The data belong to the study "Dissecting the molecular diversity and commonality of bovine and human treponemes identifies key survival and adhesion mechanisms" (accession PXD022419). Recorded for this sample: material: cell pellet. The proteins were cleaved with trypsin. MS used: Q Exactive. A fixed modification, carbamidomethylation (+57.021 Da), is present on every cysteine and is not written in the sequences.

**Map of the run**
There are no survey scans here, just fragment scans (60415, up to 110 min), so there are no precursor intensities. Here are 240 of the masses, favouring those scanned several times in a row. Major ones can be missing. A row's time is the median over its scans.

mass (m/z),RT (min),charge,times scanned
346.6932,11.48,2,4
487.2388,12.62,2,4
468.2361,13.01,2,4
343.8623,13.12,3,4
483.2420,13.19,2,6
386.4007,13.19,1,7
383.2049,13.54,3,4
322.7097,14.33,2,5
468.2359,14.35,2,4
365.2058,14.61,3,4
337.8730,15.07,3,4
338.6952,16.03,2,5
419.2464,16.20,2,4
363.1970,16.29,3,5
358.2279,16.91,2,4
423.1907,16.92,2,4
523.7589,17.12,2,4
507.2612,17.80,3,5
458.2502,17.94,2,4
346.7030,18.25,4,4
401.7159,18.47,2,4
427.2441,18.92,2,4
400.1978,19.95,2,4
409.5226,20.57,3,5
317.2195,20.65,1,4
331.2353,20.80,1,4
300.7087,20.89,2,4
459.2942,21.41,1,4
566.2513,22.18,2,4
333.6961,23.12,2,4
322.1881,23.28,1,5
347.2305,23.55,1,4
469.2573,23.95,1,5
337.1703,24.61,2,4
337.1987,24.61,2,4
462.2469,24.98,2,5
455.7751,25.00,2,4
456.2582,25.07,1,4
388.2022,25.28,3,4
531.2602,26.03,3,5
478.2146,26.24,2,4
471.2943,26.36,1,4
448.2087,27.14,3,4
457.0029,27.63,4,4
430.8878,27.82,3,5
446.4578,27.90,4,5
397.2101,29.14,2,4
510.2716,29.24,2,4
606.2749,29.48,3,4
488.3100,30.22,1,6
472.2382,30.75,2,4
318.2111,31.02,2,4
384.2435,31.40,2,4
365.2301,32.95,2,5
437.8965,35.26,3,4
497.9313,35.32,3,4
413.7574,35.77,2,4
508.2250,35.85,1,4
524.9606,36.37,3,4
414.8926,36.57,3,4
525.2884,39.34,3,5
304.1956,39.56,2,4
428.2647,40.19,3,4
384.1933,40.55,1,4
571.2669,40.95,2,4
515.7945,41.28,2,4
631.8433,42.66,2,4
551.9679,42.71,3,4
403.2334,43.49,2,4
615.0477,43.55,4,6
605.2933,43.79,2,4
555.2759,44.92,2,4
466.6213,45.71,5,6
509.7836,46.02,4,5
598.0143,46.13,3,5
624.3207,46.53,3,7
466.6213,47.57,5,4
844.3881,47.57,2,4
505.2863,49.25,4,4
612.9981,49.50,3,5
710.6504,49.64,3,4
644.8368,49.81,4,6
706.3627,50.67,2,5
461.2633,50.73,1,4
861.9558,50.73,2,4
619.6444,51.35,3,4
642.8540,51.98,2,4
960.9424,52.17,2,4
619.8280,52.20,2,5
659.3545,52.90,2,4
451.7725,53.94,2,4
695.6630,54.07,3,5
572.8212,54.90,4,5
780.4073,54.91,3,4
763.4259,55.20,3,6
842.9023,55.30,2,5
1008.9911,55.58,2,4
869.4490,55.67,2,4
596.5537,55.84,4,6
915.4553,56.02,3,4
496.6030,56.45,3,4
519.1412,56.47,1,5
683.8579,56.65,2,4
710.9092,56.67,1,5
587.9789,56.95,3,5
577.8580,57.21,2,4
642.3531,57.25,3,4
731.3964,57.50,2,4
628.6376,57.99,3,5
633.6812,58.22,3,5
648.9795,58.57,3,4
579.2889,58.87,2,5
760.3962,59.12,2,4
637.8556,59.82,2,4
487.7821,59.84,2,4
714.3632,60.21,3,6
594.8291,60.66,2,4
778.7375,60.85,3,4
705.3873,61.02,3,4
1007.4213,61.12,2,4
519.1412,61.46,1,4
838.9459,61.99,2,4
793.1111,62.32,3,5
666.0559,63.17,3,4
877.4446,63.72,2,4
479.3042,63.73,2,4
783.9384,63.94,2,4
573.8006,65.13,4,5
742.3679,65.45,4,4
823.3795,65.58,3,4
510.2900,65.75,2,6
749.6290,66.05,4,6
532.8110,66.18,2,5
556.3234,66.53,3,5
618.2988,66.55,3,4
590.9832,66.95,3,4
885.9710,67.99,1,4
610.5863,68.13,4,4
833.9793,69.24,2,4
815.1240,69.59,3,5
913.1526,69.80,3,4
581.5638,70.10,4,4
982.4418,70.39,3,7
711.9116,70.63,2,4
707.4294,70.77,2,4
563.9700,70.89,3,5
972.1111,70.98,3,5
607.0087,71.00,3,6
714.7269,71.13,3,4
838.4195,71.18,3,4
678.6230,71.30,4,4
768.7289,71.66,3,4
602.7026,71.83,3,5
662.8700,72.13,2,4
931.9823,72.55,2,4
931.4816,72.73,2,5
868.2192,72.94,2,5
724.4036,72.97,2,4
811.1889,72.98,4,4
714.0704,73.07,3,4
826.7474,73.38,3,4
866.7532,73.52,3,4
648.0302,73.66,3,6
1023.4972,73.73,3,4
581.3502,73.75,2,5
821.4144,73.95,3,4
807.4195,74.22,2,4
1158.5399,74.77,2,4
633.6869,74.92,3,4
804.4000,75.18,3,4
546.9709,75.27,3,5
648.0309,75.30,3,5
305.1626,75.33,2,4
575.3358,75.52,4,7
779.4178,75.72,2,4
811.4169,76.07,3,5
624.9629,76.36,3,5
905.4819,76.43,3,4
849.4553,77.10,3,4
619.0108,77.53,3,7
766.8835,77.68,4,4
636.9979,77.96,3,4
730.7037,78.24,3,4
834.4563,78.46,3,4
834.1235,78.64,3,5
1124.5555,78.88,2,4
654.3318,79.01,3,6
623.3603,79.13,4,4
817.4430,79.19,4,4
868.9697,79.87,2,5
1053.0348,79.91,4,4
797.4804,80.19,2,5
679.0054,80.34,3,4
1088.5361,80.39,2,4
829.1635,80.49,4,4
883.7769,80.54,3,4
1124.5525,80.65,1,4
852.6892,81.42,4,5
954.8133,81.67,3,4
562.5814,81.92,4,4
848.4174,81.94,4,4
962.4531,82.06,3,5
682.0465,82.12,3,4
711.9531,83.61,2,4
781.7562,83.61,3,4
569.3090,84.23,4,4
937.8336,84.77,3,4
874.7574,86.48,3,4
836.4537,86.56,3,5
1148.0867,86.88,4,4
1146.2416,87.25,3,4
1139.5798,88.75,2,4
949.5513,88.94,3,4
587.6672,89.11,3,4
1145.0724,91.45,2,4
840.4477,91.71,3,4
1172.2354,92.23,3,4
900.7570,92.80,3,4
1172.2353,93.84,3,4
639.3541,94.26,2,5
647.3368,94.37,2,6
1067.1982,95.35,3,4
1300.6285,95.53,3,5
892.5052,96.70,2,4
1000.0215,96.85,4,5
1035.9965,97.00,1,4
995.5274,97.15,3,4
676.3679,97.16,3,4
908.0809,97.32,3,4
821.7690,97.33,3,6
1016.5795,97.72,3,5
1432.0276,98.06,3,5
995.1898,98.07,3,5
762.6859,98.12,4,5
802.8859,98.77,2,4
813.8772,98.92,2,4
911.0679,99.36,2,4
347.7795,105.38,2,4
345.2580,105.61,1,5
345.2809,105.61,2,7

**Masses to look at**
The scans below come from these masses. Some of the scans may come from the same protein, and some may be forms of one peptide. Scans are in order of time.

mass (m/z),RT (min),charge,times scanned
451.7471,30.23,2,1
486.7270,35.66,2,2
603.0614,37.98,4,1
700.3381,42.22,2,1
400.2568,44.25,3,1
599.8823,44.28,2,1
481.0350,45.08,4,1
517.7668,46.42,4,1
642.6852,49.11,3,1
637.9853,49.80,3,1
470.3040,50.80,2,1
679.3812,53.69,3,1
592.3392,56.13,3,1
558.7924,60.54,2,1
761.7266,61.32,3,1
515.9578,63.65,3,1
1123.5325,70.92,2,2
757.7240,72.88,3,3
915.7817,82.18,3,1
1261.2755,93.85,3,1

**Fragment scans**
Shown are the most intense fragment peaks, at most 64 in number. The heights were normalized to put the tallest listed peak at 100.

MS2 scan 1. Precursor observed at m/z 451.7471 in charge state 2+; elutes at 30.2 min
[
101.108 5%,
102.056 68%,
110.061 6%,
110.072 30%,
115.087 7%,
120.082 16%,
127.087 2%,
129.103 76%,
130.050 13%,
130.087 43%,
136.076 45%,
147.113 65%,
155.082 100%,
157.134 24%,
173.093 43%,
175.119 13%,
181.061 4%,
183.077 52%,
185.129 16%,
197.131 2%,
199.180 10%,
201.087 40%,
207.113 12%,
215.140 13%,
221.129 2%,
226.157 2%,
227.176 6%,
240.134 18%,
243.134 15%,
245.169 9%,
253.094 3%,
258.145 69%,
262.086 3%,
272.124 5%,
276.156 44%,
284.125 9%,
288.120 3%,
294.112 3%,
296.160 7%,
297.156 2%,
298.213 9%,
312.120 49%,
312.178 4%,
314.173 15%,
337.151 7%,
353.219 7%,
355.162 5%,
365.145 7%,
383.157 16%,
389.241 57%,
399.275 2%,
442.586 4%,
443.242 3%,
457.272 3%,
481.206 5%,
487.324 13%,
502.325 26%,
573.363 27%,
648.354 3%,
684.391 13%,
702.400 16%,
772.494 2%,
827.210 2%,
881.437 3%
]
Ion assignments: 101.108 (K immonium), 102.056 (a1), 129.103 (y1-18), 130.087 (y1-17), 147.113 (y1), 157.134 (int(AL-28)), 173.093 (a2), 183.077 (b2-18), 185.129 (int(AL)), 199.180 (int(LL-28)), 201.087 (b2), 215.140 (int(LE-28)), 227.176 (int(LL)), 243.134 (int(LE)), 258.145 (y2-18), 272.124 (int(AEA)), 276.156 (y2), 296.160 (int(EAL-18)), 298.213 (int(ALL)), 312.120 (b3-18), 314.173 (int(EAL)), 383.157 (b4-18), 389.241 (y3), 502.325 (y4), 573.363 (y5), 684.391 (y6-18), 702.400 (y6)
Interpretation: EAEALLEK, 99%
Protein: Putative 5'-nucleotidase (TPHV1_50079, A0A0B7GVV9, Treponema phagedenis)

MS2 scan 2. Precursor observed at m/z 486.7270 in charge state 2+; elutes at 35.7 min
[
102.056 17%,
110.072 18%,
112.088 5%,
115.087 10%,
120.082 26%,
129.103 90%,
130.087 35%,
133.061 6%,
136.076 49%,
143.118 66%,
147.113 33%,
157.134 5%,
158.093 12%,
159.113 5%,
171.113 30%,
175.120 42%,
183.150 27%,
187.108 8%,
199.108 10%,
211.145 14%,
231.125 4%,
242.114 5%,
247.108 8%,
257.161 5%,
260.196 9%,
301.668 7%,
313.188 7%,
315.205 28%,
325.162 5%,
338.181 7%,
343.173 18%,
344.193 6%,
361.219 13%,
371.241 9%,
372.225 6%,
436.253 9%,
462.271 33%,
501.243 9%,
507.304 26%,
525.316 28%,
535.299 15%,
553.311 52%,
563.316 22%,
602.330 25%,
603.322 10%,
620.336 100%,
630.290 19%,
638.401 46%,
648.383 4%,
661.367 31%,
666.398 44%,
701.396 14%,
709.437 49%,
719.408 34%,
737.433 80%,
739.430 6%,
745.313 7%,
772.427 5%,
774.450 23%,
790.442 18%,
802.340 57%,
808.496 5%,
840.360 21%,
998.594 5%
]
Ion assignments: 102.056 (E immonium), 112.088 (R-17 immonium), 136.076 (Y immonium), 143.118 (a2), 158.093 (y1-17), 171.113 (b2), 175.120 (y1), 338.181 (y2), 501.243 (y3), 630.290 (y4), 745.313 (y5), 802.340 (y6)
Interpretation: GLGDEYYR, 99%
Protein: Methyltransferase (FUT82_14645, A0A0B7H116, Treponema phagedenis)
Another precursor seems to contribute: EGRPIIAVGTTSVR, 3+, precursor 485.95. Ions: 343.173 (b3), 361.219 (y3), 462.271 (y4), 553.311 (b5), 563.316 (y5), 620.336 (y6), 666.398 (b6), 719.408 (y7), 737.433 (b7), 790.442 (y8)

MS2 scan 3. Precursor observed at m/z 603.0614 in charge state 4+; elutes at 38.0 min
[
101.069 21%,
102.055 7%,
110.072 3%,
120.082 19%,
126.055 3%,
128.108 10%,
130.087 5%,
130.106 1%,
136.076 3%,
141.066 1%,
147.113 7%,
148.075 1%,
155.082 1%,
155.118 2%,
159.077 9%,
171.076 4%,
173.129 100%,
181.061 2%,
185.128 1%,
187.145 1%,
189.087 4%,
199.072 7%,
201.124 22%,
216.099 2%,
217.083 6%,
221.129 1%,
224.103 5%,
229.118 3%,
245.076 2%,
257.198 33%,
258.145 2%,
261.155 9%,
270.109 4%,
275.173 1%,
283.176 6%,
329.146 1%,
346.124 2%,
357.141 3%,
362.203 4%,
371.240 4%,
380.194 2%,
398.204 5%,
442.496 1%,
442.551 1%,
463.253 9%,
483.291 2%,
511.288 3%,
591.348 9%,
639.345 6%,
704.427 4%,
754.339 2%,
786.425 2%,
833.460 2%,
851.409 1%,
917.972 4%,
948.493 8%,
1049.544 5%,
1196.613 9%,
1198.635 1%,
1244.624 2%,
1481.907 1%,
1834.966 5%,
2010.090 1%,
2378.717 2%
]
Ion assignments: 102.055 (E immonium), 120.082 (F immonium), 130.087 (y1-17), 141.066 (int(SA-18)), 147.113 (y1), 155.082 (int(PG)), 159.077 (int(SA)), 171.076 (int(TS-18)), 173.129 (a2), 189.087 (int(TS)), 199.072 (int(ES-18)), 201.124 (b2), 216.099 (int(SQ)), 217.083 (int(ES)), 229.118 (int(VE)), 245.076 (int(DE)), 258.145 (y2-17), 275.173 (y2), 283.176 (int(PGK)), 346.124 (int(TDE)), 362.203 (y3), 398.204 (int(PGKD)), 463.253 (y4), 511.288 (int(PGKDI)), 591.348 (y5), 639.345 (int(PGKDIQ)), 704.427 (y6), 833.460 (y7), 917.972 (y16^2+), 948.493 (y8), 1049.544 (y9), 1196.613 (y10), 1834.966 (y16)
Interpretation: TVESASPGKDIQFTDEIKTSQK, 99%
Protein: Putative 5'-nucleotidase (TPHV1_50079, A0A0B7GVV9, Treponema phagedenis)

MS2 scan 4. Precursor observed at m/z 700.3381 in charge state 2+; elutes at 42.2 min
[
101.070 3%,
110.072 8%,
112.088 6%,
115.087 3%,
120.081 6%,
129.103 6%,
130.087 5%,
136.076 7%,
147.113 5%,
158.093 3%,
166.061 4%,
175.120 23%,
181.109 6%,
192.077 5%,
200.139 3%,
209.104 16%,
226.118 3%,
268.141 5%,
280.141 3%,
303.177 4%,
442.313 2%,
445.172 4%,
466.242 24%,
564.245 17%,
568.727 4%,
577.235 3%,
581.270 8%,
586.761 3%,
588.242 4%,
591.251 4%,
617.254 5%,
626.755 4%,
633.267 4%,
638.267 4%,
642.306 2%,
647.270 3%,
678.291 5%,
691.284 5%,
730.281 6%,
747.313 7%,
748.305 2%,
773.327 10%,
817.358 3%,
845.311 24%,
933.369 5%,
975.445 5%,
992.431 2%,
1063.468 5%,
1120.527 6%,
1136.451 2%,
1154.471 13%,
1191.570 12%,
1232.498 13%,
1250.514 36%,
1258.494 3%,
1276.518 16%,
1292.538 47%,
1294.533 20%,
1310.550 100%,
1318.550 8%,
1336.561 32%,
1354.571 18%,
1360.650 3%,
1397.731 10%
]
Ion assignments: no ion series assigned
Interpretation: no confident match

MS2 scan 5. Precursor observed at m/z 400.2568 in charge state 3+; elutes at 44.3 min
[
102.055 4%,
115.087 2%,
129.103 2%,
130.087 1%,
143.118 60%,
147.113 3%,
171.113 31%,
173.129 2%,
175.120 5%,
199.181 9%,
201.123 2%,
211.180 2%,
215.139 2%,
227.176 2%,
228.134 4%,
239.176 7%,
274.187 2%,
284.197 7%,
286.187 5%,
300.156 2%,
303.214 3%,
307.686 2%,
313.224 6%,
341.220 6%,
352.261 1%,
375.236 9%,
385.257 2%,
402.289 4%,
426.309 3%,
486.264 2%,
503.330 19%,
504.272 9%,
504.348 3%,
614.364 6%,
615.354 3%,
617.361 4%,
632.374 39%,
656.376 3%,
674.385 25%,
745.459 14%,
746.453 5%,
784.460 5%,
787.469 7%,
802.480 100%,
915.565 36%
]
Ion assignments: 102.055 (E immonium), 129.103 (y1-18), 130.087 (y1-17), 143.118 (a2), 147.113 (y1), 171.113 (b2), 173.129 (int(TV-28)), 199.181 (int(II-28)), 201.123 (int(TV)), 227.176 (int(II)), 284.197 (b3), 286.187 (y2-17), 300.156 (int(GLE)), 303.214 (y2), 307.686 (y5-18^2+), 341.220 (int(GIIG)), 385.257 (y3-17), 503.330 (y4), 614.364 (y5-18), 615.354 (y5-17), 632.374 (y5), 745.459 (y6), 802.480 (y7), 915.565 (y8)
Interpretation: IGIIGLETVRK, 99%
Protein: Putative 5'-nucleotidase (TPHV1_50079, A0A0B7GVV9, Treponema phagedenis)

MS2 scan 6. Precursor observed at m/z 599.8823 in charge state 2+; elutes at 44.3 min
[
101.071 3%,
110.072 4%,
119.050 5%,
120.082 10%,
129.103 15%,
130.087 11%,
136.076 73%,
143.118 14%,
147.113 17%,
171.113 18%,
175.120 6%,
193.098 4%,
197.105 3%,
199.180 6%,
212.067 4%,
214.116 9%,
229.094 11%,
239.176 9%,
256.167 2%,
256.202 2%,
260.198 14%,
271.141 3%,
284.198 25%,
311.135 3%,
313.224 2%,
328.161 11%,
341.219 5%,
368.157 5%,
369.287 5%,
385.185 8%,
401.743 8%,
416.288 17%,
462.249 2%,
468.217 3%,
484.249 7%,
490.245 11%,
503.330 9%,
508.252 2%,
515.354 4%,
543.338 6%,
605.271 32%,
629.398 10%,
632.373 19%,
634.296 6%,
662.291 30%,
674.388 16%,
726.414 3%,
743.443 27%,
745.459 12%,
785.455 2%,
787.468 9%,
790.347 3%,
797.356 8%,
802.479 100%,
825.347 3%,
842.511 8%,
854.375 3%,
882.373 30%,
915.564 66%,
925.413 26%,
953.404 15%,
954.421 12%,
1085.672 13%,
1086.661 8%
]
The same neutral mass as scan 5, in a different charge state and at about the same time. Shared peaks include that scan's b2, b3, y1, y4, y5, y6, y7 and y8.
Ion assignments: 129.103 (y1-18), 130.087 (y1-17), 143.118 (a2), 147.113 (y1), 171.113 (b2), 256.202 (a3), 284.198 (b3), 341.219 (int(GIIG)), 401.743 (y7^2+), 503.330 (y4), 543.338 (y10^2+), 632.373 (y5), 745.459 (y6), 785.455 (y7-17), 802.479 (y7), 915.564 (y8), 1085.672 (y10)
Interpretation: IGIIGLETVRK, 99%
Protein: Putative 5'-nucleotidase (TPHV1_50079, A0A0B7GVV9, Treponema phagedenis)
Another precursor seems to contribute: GRFEDGYGAVNNVGVIK, 3+, precursor 598.98. Ions: 260.198 (y2), 416.288 (y4), 490.245 (b4), 515.354 (y5), 605.271 (b5), 629.398 (y6), 662.291 (b6), 743.443 (y7), 842.511 (y8), 882.373 (b8)

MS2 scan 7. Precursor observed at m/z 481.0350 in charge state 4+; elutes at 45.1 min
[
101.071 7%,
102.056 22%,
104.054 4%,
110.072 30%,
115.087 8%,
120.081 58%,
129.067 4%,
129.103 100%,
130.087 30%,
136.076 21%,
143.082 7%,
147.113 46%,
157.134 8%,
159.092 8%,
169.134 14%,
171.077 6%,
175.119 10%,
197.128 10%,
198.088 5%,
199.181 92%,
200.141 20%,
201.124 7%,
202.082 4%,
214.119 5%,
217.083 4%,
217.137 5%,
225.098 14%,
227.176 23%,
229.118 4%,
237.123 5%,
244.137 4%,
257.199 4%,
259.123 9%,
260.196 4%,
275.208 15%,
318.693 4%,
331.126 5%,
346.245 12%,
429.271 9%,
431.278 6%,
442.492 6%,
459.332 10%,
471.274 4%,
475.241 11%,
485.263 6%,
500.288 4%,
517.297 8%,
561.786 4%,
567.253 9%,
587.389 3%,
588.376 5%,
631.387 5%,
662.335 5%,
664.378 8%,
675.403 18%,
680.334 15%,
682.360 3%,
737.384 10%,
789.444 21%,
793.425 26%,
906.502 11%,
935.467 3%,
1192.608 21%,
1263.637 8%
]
Ion assignments: 102.056 (E immonium), 110.072 (H immonium), 129.103 (y1-18), 130.087 (y1-17), 147.113 (y1), 199.181 (a2), 214.119 (int(GGV)), 227.176 (b2), 257.199 (y2-18), 275.208 (y2), 331.126 (int(NSE)), 346.245 (y3), 459.332 (y4), 588.376 (y5), 675.403 (y6), 789.444 (y7)
Interpretation: IILLSHGGVEINSEIAKK, 90%
Protein: Putative 5'-nucleotidase (TPHV1_50079, A0A0B7GVV9, Treponema phagedenis)

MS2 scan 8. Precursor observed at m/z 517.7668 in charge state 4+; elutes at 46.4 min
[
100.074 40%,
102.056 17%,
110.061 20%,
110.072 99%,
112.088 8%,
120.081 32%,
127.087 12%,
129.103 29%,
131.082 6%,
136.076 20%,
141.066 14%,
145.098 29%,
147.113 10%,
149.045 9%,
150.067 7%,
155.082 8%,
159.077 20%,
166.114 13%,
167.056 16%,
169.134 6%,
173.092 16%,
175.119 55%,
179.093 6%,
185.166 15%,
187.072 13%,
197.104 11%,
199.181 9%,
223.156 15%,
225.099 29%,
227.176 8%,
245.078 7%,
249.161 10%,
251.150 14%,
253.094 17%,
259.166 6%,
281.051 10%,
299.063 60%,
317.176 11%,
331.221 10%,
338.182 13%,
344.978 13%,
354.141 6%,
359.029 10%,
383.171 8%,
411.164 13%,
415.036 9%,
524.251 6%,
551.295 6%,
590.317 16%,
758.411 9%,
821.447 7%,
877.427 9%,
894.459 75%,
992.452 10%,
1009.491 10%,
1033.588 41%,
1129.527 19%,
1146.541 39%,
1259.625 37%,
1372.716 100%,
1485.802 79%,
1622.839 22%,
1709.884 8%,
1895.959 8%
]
Ion assignments: 102.056 (E immonium), 110.072 (H immonium), 112.088 (R-17 immonium), 120.081 (F immonium), 131.082 (int(TG-28)), 141.066 (int(TG-18)), 145.098 (a2), 155.082 (b2-18), 159.077 (int(TG)), 166.114 (y2^2+), 173.092 (b2), 175.119 (y1), 187.072 (int(GE)), 197.104 (int(SH-28)), 199.181 (int(IL-28)), 223.156 (int(HI-28)), 225.099 (int(SH)), 227.176 (int(IL)), 251.150 (int(HI)), 253.094 (int(HD)), 331.221 (y2), 338.182 (int(SHI)), 354.141 (int(ESH)), 411.164 (int(GESH)), 877.427 (y6-17), 894.459 (y6), 992.452 (y7-17), 1009.491 (y7), 1129.527 (y8-17), 1146.541 (y8), 1259.625 (y9), 1372.716 (y10), 1485.802 (y11), 1622.839 (y12), 1709.884 (y13), 1895.959 (y15)
Interpretation: ATGESHILLHDTWFERR, 99%
Protein: Putative 5'-nucleotidase (TPHV1_50079, A0A0B7GVV9, Treponema phagedenis)

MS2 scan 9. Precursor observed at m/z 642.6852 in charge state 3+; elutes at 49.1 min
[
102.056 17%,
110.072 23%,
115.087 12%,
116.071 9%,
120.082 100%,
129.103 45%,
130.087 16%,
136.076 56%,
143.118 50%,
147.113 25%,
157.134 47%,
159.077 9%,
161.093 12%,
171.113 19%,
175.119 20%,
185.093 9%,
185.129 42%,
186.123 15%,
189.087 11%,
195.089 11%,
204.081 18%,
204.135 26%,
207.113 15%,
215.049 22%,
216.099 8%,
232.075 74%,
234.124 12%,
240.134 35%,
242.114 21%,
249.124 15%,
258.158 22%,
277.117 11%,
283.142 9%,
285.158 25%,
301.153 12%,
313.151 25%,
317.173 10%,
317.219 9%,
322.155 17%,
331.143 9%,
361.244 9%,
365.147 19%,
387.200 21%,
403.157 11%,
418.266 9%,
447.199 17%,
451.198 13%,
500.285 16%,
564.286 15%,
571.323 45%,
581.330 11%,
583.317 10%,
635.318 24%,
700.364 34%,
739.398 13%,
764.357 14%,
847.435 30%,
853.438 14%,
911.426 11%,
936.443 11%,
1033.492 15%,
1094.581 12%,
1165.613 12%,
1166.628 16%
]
Ion assignments: 129.103 (y1-18), 130.087 (y1-17), 136.076 (Y immonium), 147.113 (y1), 157.134 (a2), 185.129 (b2), 186.123 (y2-18), 204.135 (y2), 283.142 (int(VNS-18)), 285.158 (int(AVN)), 301.153 (int(VNS)), 317.219 (y3), 365.147 (int(NSY)), 418.266 (y4), 583.317 (y12^2+), 853.438 (b17-17^2+), 1094.581 (y11)
Interpretation: LAVNSYIAGGKDGYVTLGK, 90%
Protein: Putative 5'-nucleotidase (TPHV1_50079, A0A0B7GVV9, Treponema phagedenis)
Another precursor seems to contribute: ACVPSGASTGEFEALEM[Oxidation]R, 3+, precursor 643.29. Ions: 175.119 (y1), 232.075 (b2), 322.155 (y2), 331.143 (b3), 451.198 (y3), 564.286 (y4), 635.318 (y5), 764.357 (y6), 911.426 (y7)

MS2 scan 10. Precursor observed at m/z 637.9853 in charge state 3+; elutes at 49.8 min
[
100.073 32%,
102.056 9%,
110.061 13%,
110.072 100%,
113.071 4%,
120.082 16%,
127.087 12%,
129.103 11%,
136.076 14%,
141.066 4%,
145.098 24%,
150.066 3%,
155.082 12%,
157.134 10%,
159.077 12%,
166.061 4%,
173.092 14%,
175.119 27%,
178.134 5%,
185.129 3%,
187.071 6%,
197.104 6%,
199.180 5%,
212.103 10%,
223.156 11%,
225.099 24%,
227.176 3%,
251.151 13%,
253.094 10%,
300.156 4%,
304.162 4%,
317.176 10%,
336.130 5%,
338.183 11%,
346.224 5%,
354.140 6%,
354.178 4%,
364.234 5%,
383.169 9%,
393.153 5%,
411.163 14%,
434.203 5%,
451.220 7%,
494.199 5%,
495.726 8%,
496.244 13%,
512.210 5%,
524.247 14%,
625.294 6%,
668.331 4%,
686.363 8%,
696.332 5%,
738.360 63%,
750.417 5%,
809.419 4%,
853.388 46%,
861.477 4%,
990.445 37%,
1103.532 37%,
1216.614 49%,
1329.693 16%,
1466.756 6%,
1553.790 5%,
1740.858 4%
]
Compared with scan 8, this peptide measures about 156.10 Da lighter. The peaks in common include that scan's b2 and y1. Shifted by that mass: scan 8's y6 to 738.360 (y5 here), y7 to 853.388 (y6 here), y8 to 990.445 (y7 here), y9 to 1103.532 (y8 here), y10 to 1216.614 (y9 here).
Ion assignments: 102.056 (E immonium), 110.072 (H immonium), 120.082 (F immonium), 141.066 (int(TG-18)), 145.098 (a2), 155.082 (b2-18), 159.077 (int(TG)), 173.092 (b2), 175.119 (y1), 187.071 (int(GE)), 197.104 (int(SH-28)), 199.180 (int(IL-28)), 212.103 (b3-18), 223.156 (int(HI-28)), 225.099 (int(SH)), 227.176 (int(IL)), 251.151 (int(HI)), 253.094 (int(HD)), 304.162 (y2), 336.130 (int(ESH-18)), 338.183 (int(SHI)), 354.140 (int(ESH)), 364.234 (int(HIL)), 411.163 (int(GESH)), 434.203 (y3-17), 495.726 (y7^2+), 696.332 (b7), 738.360 (y5), 809.419 (b8), 853.388 (y6), 990.445 (y7), 1103.532 (y8), 1216.614 (y9), 1329.693 (y10), 1466.756 (y11), 1553.790 (y12)
Interpretation: ATGESHILLHDTWFER, 99%
Protein: Putative 5'-nucleotidase (TPHV1_50079, A0A0B7GVV9, Treponema phagedenis)

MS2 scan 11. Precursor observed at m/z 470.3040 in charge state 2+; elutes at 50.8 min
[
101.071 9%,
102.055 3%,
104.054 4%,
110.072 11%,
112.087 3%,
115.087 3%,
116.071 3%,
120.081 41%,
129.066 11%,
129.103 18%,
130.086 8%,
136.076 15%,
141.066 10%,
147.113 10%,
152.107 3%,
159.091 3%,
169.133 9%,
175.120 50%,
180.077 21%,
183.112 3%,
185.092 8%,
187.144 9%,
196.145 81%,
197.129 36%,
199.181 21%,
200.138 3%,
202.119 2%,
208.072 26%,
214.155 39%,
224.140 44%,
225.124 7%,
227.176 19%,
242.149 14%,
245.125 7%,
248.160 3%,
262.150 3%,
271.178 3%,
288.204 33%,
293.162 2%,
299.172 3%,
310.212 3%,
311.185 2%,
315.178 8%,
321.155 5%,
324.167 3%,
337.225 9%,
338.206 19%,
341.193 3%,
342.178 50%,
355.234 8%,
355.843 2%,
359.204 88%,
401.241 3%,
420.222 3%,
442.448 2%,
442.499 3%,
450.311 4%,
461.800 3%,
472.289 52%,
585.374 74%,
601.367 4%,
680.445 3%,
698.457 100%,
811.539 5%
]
Ion assignments: 101.071 (a1), 112.087 (R-17 immonium), 175.120 (y1), 185.092 (int(PS)), 199.181 (int(LL-28)), 214.155 (a2), 224.140 (b2-18), 225.124 (b2-17), 227.176 (int(LL)), 242.149 (b2), 245.125 (y2-17), 262.150 (y2), 337.225 (b3-18), 338.206 (b3-17), 341.193 (y3-18), 342.178 (y3-17), 355.234 (b3), 359.204 (y3), 450.311 (b4-18), 472.289 (y4), 585.374 (y5), 680.445 (y6-18), 698.457 (y6), 811.539 (y7)
Interpretation: QLLLIPSR, 99%
Protein: Methyltransferase (FUT82_14645, A0A0B7H116, Treponema phagedenis)

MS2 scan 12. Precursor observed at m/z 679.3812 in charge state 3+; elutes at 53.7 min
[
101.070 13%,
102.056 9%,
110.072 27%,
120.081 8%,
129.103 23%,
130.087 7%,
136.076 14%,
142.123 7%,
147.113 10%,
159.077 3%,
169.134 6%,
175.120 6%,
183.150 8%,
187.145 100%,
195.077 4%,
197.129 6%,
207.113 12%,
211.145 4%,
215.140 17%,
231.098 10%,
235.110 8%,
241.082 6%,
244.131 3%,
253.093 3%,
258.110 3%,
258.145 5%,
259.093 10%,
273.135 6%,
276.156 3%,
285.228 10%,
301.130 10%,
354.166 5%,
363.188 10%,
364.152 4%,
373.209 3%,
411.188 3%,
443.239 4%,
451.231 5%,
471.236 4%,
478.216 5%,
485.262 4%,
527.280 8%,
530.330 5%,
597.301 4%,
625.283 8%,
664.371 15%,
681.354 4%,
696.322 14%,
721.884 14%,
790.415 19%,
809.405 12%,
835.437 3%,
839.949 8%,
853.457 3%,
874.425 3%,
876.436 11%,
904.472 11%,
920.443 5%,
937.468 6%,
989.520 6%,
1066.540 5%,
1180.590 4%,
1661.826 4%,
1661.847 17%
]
Ion assignments: 102.056 (E immonium), 110.072 (H immonium), 120.081 (F immonium), 129.103 (y1-18), 130.087 (y1-17), 147.113 (y1), 244.131 (y4^2+), 258.145 (y2-18), 276.156 (y2), 373.209 (y3), 874.425 (y8)
Interpretation: FLDHLKVPVISSNVNPEK, 90%
Protein: Putative 5'-nucleotidase (TPHV1_50079, A0A0B7GVV9, Treponema phagedenis)
Another precursor seems to contribute: TIEELGIYHPIAAEDKQIAFDSEK, 4+, precursor 680.10. Ions: 215.140 (b2), 363.188 (y3), 478.216 (y4), 625.283 (y5), 696.322 (y6), 809.405 (y7), 937.468 (y8), 1180.590 (y10), 1661.847 (y15)

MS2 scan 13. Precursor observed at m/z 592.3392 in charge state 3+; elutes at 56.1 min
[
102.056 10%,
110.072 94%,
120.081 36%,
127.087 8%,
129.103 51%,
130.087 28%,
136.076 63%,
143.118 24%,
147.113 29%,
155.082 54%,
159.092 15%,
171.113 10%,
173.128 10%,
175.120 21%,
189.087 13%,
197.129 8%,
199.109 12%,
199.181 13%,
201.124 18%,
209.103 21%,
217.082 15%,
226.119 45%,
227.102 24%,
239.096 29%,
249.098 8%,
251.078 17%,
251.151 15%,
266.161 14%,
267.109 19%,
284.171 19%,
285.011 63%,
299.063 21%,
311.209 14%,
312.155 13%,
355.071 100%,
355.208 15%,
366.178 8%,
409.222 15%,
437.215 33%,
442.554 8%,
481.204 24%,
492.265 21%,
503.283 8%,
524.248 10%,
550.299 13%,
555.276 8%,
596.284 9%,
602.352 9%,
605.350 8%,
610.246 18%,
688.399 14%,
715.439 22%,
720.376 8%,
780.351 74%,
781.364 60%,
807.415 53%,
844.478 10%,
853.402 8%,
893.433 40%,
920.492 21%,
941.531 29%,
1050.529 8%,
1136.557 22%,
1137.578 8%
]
Ion assignments: 102.056 (E immonium), 129.103 (y1-18), 130.087 (y1-17), 136.076 (Y immonium), 147.113 (y1), 503.283 (y4), 602.352 (y5), 715.439 (y6), 844.478 (y7), 941.531 (y8)
Interpretation: TKTLIGGYPELVNELK, 90%
Protein: Putative 5'-nucleotidase (TPHV1_50079, A0A0B7GVV9, Treponema phagedenis)
Another precursor seems to contribute: AVEHLDDLPGALSELSDLHAHK, 4+, precursor 592.56. Ions: 171.113 (b2), 284.171 (y2), 355.208 (y3), 437.215 (b4), 492.265 (y4), 550.299 (b5), 605.350 (y5), 720.376 (y6), 780.351 (b7), 807.415 (y7), 893.433 (b8), 920.492 (y8)

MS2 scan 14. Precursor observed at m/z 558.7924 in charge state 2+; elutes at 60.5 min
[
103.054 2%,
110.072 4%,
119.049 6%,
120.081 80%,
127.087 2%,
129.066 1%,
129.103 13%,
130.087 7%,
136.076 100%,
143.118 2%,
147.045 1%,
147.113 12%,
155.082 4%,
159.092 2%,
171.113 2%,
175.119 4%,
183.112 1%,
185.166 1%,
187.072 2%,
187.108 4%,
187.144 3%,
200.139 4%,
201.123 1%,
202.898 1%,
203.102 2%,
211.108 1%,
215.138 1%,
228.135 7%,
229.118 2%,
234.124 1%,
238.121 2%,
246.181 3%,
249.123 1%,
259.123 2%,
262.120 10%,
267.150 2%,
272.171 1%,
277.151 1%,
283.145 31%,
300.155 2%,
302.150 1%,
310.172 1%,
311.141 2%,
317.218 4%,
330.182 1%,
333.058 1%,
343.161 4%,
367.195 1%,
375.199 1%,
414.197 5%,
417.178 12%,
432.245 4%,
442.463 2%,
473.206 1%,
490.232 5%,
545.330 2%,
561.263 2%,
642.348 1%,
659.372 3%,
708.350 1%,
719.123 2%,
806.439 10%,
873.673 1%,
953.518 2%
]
Ion assignments: 120.081 (F immonium), 129.103 (y1-18), 130.087 (y1-17), 136.076 (Y immonium), 143.118 (int(AV-28)), 147.113 (y1), 171.113 (int(AV)), 187.072 (int(DA)), 200.139 (int(NL-28)), 201.123 (int(LD-28)), 228.135 (int(NL)), 229.118 (int(LD)), 234.124 (int(FN-28)), 246.181 (y2), 262.120 (int(FN)), 283.145 (a2), 300.155 (int(LDA)), 311.141 (b2), 317.218 (y3), 343.161 (int(NLD)), 414.197 (int(NLDA)), 432.245 (y4), 490.232 (int(FNLD)), 545.330 (y5), 642.348 (y6-17), 659.372 (y6), 806.439 (y7), 953.518 (y8)
Interpretation: YFFNLDAVK, 99%
Protein: Methyltransferase (FUT82_14645, A0A0B7H116, Treponema phagedenis)

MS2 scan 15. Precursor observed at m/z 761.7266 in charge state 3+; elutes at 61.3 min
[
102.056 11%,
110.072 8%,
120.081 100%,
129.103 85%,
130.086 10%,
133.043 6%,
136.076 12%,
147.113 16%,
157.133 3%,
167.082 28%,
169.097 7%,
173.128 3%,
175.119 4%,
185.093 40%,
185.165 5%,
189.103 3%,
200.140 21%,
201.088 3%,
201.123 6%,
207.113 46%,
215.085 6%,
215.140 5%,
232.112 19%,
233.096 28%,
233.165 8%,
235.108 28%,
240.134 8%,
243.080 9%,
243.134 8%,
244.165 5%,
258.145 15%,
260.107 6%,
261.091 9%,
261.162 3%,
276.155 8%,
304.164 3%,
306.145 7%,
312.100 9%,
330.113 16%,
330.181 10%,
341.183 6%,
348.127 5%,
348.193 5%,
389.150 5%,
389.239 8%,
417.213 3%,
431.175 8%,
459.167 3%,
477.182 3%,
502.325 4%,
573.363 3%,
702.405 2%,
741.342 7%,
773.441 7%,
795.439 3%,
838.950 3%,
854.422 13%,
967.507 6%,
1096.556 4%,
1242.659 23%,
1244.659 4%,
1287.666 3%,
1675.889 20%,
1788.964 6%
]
Compared with scan 1, this peptide measures about 1380.68 Da heavier. The peaks in common include scan 1's y1, y2, y3, y4, y5 and y6.
Ion assignments: 102.056 (a1), 120.081 (F immonium), 129.103 (y1-18), 130.086 (y1-17), 147.113 (y1), 233.096 (a2), 243.080 (b2-18), 258.145 (y2-18), 261.091 (b2), 276.155 (y2), 306.145 (int(SFA)), 330.113 (b3-18), 330.181 (int(SFI-18)), 341.183 (int(KPD)), 348.127 (b3), 348.193 (int(SFI)), 389.239 (y3), 477.182 (b4-18), 502.325 (y4), 573.363 (y5), 702.405 (y6), 773.441 (y7), 1242.659 (y11), 1675.889 (y15), 1788.964 (y16)
Interpretation: EMSFISFAKPDKEAEALLEK, 99%
Protein: Putative 5'-nucleotidase (TPHV1_50079, A0A0B7GVV9, Treponema phagedenis)

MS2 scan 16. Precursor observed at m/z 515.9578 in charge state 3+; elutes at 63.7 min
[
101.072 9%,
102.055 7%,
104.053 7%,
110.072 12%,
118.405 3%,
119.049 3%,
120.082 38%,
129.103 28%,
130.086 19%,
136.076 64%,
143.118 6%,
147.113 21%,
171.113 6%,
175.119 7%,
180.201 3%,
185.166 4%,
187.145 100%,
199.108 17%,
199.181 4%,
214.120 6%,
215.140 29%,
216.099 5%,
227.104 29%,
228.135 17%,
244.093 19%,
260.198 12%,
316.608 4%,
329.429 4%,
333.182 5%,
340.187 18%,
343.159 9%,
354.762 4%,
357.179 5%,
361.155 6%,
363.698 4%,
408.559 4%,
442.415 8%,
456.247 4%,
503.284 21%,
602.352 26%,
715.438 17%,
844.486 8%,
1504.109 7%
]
Relative to scan 13, the neutral mass is about 229.14 Da lighter. Shared peaks include scan 13's y1, y4, y5, y6 and y7.
Ion assignments: 102.055 (E immonium), 129.103 (y1-18), 130.086 (y1-17), 136.076 (Y immonium), 143.118 (int(IG-28)), 147.113 (y1), 171.113 (int(IG)), 187.145 (a2), 199.108 (int(PE-28)), 214.120 (int(VN)), 215.140 (b2), 216.099 (int(NE-28)), 227.104 (int(PE)), 228.135 (int(IGG)), 244.093 (int(NE)), 260.198 (y2), 340.187 (int(PEL)), 343.159 (int(VNE)), 357.179 (int(NEL)), 456.247 (int(ELVN)), 503.284 (y4), 602.352 (y5), 715.438 (y6), 844.486 (y7)
Interpretation: TLIGGYPELVNELK, 99%
Protein: Putative 5'-nucleotidase (TPHV1_50079, A0A0B7GVV9, Treponema phagedenis)

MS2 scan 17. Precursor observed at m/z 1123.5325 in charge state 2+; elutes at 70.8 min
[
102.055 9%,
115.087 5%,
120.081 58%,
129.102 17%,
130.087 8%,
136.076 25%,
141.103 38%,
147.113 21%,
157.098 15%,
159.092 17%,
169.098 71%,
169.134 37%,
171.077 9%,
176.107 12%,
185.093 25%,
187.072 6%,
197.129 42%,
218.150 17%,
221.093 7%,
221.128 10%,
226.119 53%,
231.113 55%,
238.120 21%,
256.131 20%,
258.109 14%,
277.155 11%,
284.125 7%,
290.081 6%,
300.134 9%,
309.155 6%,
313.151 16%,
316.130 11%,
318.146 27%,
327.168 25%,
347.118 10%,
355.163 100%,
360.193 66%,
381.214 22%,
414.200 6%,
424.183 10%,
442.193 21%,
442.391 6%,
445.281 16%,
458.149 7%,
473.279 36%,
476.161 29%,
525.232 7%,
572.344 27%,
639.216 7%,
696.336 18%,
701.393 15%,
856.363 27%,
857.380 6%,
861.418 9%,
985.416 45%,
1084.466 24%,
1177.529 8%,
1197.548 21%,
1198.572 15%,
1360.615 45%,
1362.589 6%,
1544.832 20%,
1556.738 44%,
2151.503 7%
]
Ion assignments: 102.055 (E immonium), 120.081 (F immonium), 129.102 (y1-18), 130.087 (y1-17), 136.076 (Y immonium), 147.113 (y1), 159.092 (W immonium), 218.150 (y2), 221.128 (a2), 226.119 (int(PAG)), 231.113 (b2-18), 238.120 (int(SPA-18)), 256.131 (int(SPA)), 258.109 (int(AGE)), 284.125 (int(GEP)), 313.151 (int(SPAG)), 318.146 (b3-18), 355.163 (int(PAGE)), 360.193 (int(PVY)), 381.214 (y3), 458.149 (int(ECW-18)), 473.279 (int(PVYL)), 476.161 (int(ECW)), 572.344 (int(PVYLV)), 696.336 (y5), 856.363 (y6), 985.416 (y7), 1084.466 (y8), 1197.548 (y9), 1360.615 (y10), 1556.738 (y12)
Interpretation: FTSPAGEPVYLVECWEYAK, 99%
Protein: Putative 5'-nucleotidase (TPHV1_50079, A0A0B7GVV9, Treponema phagedenis)

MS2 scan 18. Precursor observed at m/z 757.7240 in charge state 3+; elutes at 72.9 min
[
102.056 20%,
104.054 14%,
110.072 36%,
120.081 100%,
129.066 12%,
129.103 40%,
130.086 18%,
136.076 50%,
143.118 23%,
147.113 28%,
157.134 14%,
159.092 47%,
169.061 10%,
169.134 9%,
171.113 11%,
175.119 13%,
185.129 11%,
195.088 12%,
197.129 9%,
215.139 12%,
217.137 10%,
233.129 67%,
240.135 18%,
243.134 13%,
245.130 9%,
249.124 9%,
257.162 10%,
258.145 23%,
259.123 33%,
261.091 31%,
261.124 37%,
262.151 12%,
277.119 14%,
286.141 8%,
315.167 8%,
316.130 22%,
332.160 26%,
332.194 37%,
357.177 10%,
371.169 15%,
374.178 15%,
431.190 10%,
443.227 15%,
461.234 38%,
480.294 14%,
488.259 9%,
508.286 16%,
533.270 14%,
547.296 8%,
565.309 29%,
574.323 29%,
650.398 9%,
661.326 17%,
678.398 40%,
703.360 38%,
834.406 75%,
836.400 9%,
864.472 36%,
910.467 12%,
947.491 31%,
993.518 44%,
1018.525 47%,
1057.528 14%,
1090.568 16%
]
Ion assignments: 102.056 (E immonium), 104.054 (M immonium), 110.072 (H immonium), 129.103 (y1-18), 130.086 (y1-17), 136.076 (Y immonium), 143.118 (int(GL-28)), 147.113 (y1), 157.134 (int(AI-28)), 159.092 (W immonium), 171.113 (int(GL)), 185.129 (int(AI)), 195.088 (int(HG)), 215.139 (int(EI-28)), 217.137 (int(IM-28)), 233.129 (int(PY-28)), 240.135 (b3-18), 243.134 (int(EI)), 245.130 (int(IM)), 257.162 (y2-18), 258.145 (b3), 261.091 (int(ME)), 261.124 (int(PY)), 315.167 (y3-17), 316.130 (int(WE)), 332.160 (int(PYA)), 332.194 (y3), 374.178 (int(IME)), 443.227 (y4-18), 461.234 (y4), 480.294 (a5), 488.259 (b9-18^2+), 508.286 (b5), 547.296 (b6-18), 565.309 (b6), 574.323 (y5), 650.398 (a7), 678.398 (b7), 703.360 (y6), 834.406 (y7), 864.472 (b8), 947.491 (y8), 993.518 (b9), 1018.525 (y9), 1090.568 (b10)
Interpretation: GSILHGLWEPYAIMEIEGQK, 99%
Protein: Putative 5'-nucleotidase (TPHV1_50079, A0A0B7GVV9, Treponema phagedenis)

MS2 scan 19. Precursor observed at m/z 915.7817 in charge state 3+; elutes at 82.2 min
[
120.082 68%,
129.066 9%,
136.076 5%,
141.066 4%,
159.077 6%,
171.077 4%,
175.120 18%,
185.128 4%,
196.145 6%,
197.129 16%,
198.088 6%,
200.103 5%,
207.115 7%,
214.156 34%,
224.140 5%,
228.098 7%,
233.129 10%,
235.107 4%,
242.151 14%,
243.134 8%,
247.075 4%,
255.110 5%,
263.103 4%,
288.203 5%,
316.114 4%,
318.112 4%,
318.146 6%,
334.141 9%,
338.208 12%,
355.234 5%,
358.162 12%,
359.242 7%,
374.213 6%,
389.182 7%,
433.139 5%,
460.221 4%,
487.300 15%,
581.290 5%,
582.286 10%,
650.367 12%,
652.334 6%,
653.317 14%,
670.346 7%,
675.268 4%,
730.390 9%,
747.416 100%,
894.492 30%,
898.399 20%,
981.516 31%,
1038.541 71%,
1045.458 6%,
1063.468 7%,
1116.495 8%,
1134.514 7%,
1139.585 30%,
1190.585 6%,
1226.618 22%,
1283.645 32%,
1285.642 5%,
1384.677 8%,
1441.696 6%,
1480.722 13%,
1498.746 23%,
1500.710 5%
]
Ion assignments: 120.082 (F immonium), 129.066 (int(GA)), 136.076 (Y immonium), 141.066 (int(GT-18)), 159.077 (int(GT)), 175.120 (y1), 185.128 (int(AL)), 200.103 (int(GAA)), 207.115 (int(SF-28)), 214.156 (a2), 224.140 (b2-18), 235.107 (int(SF)), 242.151 (b2), 243.134 (int(LE)), 247.075 (int(MD)), 263.103 (int(DF)), 288.203 (y2), 316.114 (int(EDA)), 318.112 (int(DAM)), 318.146 (int(PYG)), 334.141 (int(DFA)), 338.208 (b3-17), 355.234 (b3), 358.162 (int(LED)), 359.242 (y3), 374.213 (y7^2+), 389.182 (int(GSFP)), 433.139 (int(DAMD)), 460.221 (int(PYGAA)), 487.300 (y5), 581.290 (b5-18), 582.286 (b5-17), 650.367 (y6), 652.334 (b6-18), 653.317 (b6-17), 670.346 (b6), 730.390 (y7-17), 747.416 (y7), 894.492 (y8), 898.399 (b8-18), 981.516 (y9), 1038.541 (y10), 1045.458 (b9-18), 1063.468 (b9), 1116.495 (b10-18), 1134.514 (b10), 1139.585 (y11), 1226.618 (y12), 1283.645 (y13), 1384.677 (y14), 1441.696 (y15), 1480.722 (y16-18), 1498.746 (y16)
Interpretation: QILEDAMDFALGGTGSTGSFPYGAALR, 99%
Protein: Putative 5'-nucleotidase (TPHV1_50079, A0A0B7GVV9, Treponema phagedenis)

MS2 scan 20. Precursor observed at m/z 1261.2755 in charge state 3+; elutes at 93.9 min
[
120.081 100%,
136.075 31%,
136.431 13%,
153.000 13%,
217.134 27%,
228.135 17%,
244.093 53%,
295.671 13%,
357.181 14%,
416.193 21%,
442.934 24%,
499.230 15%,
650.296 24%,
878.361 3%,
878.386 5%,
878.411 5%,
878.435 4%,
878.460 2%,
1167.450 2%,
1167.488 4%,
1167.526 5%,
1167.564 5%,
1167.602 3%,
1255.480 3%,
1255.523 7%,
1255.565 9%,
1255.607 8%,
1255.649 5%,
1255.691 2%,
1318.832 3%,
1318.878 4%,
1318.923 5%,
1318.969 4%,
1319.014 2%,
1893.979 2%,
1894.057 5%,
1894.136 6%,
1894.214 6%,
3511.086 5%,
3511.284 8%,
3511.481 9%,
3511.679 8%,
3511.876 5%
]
Ion assignments: 120.081 (F immonium), 136.075 (Y immonium), 228.135 (int(NI)), 244.093 (b2), 357.181 (b3), 416.193 (int(PFGN)), 650.296 (y6), 878.411 (y8), 1255.607 (y11)
Interpretation: ENINPGSITFNDAYTFLPFGNTLFMVEVSGEETK, 60%
Protein: a variant or close relative of Putative 5'-nucleotidase (TPHV1_50079, A0A0B7GVV9, Treponema phagedenis), if the peptide is right

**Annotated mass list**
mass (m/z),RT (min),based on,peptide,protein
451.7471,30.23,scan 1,EAEALLEK,Putative 5'-nucleotidase (A0A0B7GVV9)
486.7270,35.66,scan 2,GLGDEYYR,Methyltransferase (A0A0B7H116)
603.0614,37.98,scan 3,TVESASPGKDIQFTDEIKTSQK,Putative 5'-nucleotidase (A0A0B7GVV9)
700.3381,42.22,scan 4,unknown,-
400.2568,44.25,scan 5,IGIIGLETVRK,Putative 5'-nucleotidase (A0A0B7GVV9)
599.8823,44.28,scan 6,IGIIGLETVRK,Putative 5'-nucleotidase (A0A0B7GVV9)
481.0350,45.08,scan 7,IILLSHGGVEINSEIAKK,Putative 5'-nucleotidase (A0A0B7GVV9)
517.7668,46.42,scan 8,ATGESHILLHDTWFERR,Putative 5'-nucleotidase (A0A0B7GVV9)
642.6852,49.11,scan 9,LAVNSYIAGGKDGYVTLGK,Putative 5'-nucleotidase (A0A0B7GVV9)
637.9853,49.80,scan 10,ATGESHILLHDTWFER,Putative 5'-nucleotidase (A0A0B7GVV9)
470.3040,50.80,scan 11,QLLLIPSR,Methyltransferase (A0A0B7H116)
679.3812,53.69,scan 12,FLDHLKVPVISSNVNPEK,Putative 5'-nucleotidase (A0A0B7GVV9)
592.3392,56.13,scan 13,TKTLIGGYPELVNELK,Putative 5'-nucleotidase (A0A0B7GVV9)
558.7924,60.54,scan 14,YFFNLDAVK,Methyltransferase (A0A0B7H116)
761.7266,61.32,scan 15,EMSFISFAKPDKEAEALLEK,Putative 5'-nucleotidase (A0A0B7GVV9)
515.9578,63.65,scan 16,TLIGGYPELVNELK,Putative 5'-nucleotidase (A0A0B7GVV9)
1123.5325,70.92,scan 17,FTSPAGEPVYLVECWEYAK,Putative 5'-nucleotidase (A0A0B7GVV9)
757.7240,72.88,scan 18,GSILHGLWEPYAIMEIEGQK,Putative 5'-nucleotidase (A0A0B7GVV9)
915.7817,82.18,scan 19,QILEDAMDFALGGTGSTGSFPYGAALR,Putative 5'-nucleotidase (A0A0B7GVV9)
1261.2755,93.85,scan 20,ENINPGSITFNDAYTFLPFGNTLFMVEVSGEETK (uncertain),"a variant or close relative of Putative 5'-nucleotidase (A0A0B7GVV9), if the peptide is right"

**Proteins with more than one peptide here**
- Scans 1, 3, 5, 6, 7, 8, 9, 10, 12, 13, 15, 16, 17, 18 and 19: 14 peptides of Putative 5'-nucleotidase (TPHV1_50079, A0A0B7GVV9, Treponema phagedenis). These scans cover residues 66-81, 142-212, 225-242, 278-296, 314-330, 353-372, 478-504 and 542-560 of its 602 residues. Scan 20 may belong here too.
- Scans 2, 11 and 14: 3 peptides of Methyltransferase (FUT82_14645, A0A0B7H116, Treponema phagedenis). These scans cover residues 131-138, 186-194 and 286-293 of its 297 residues.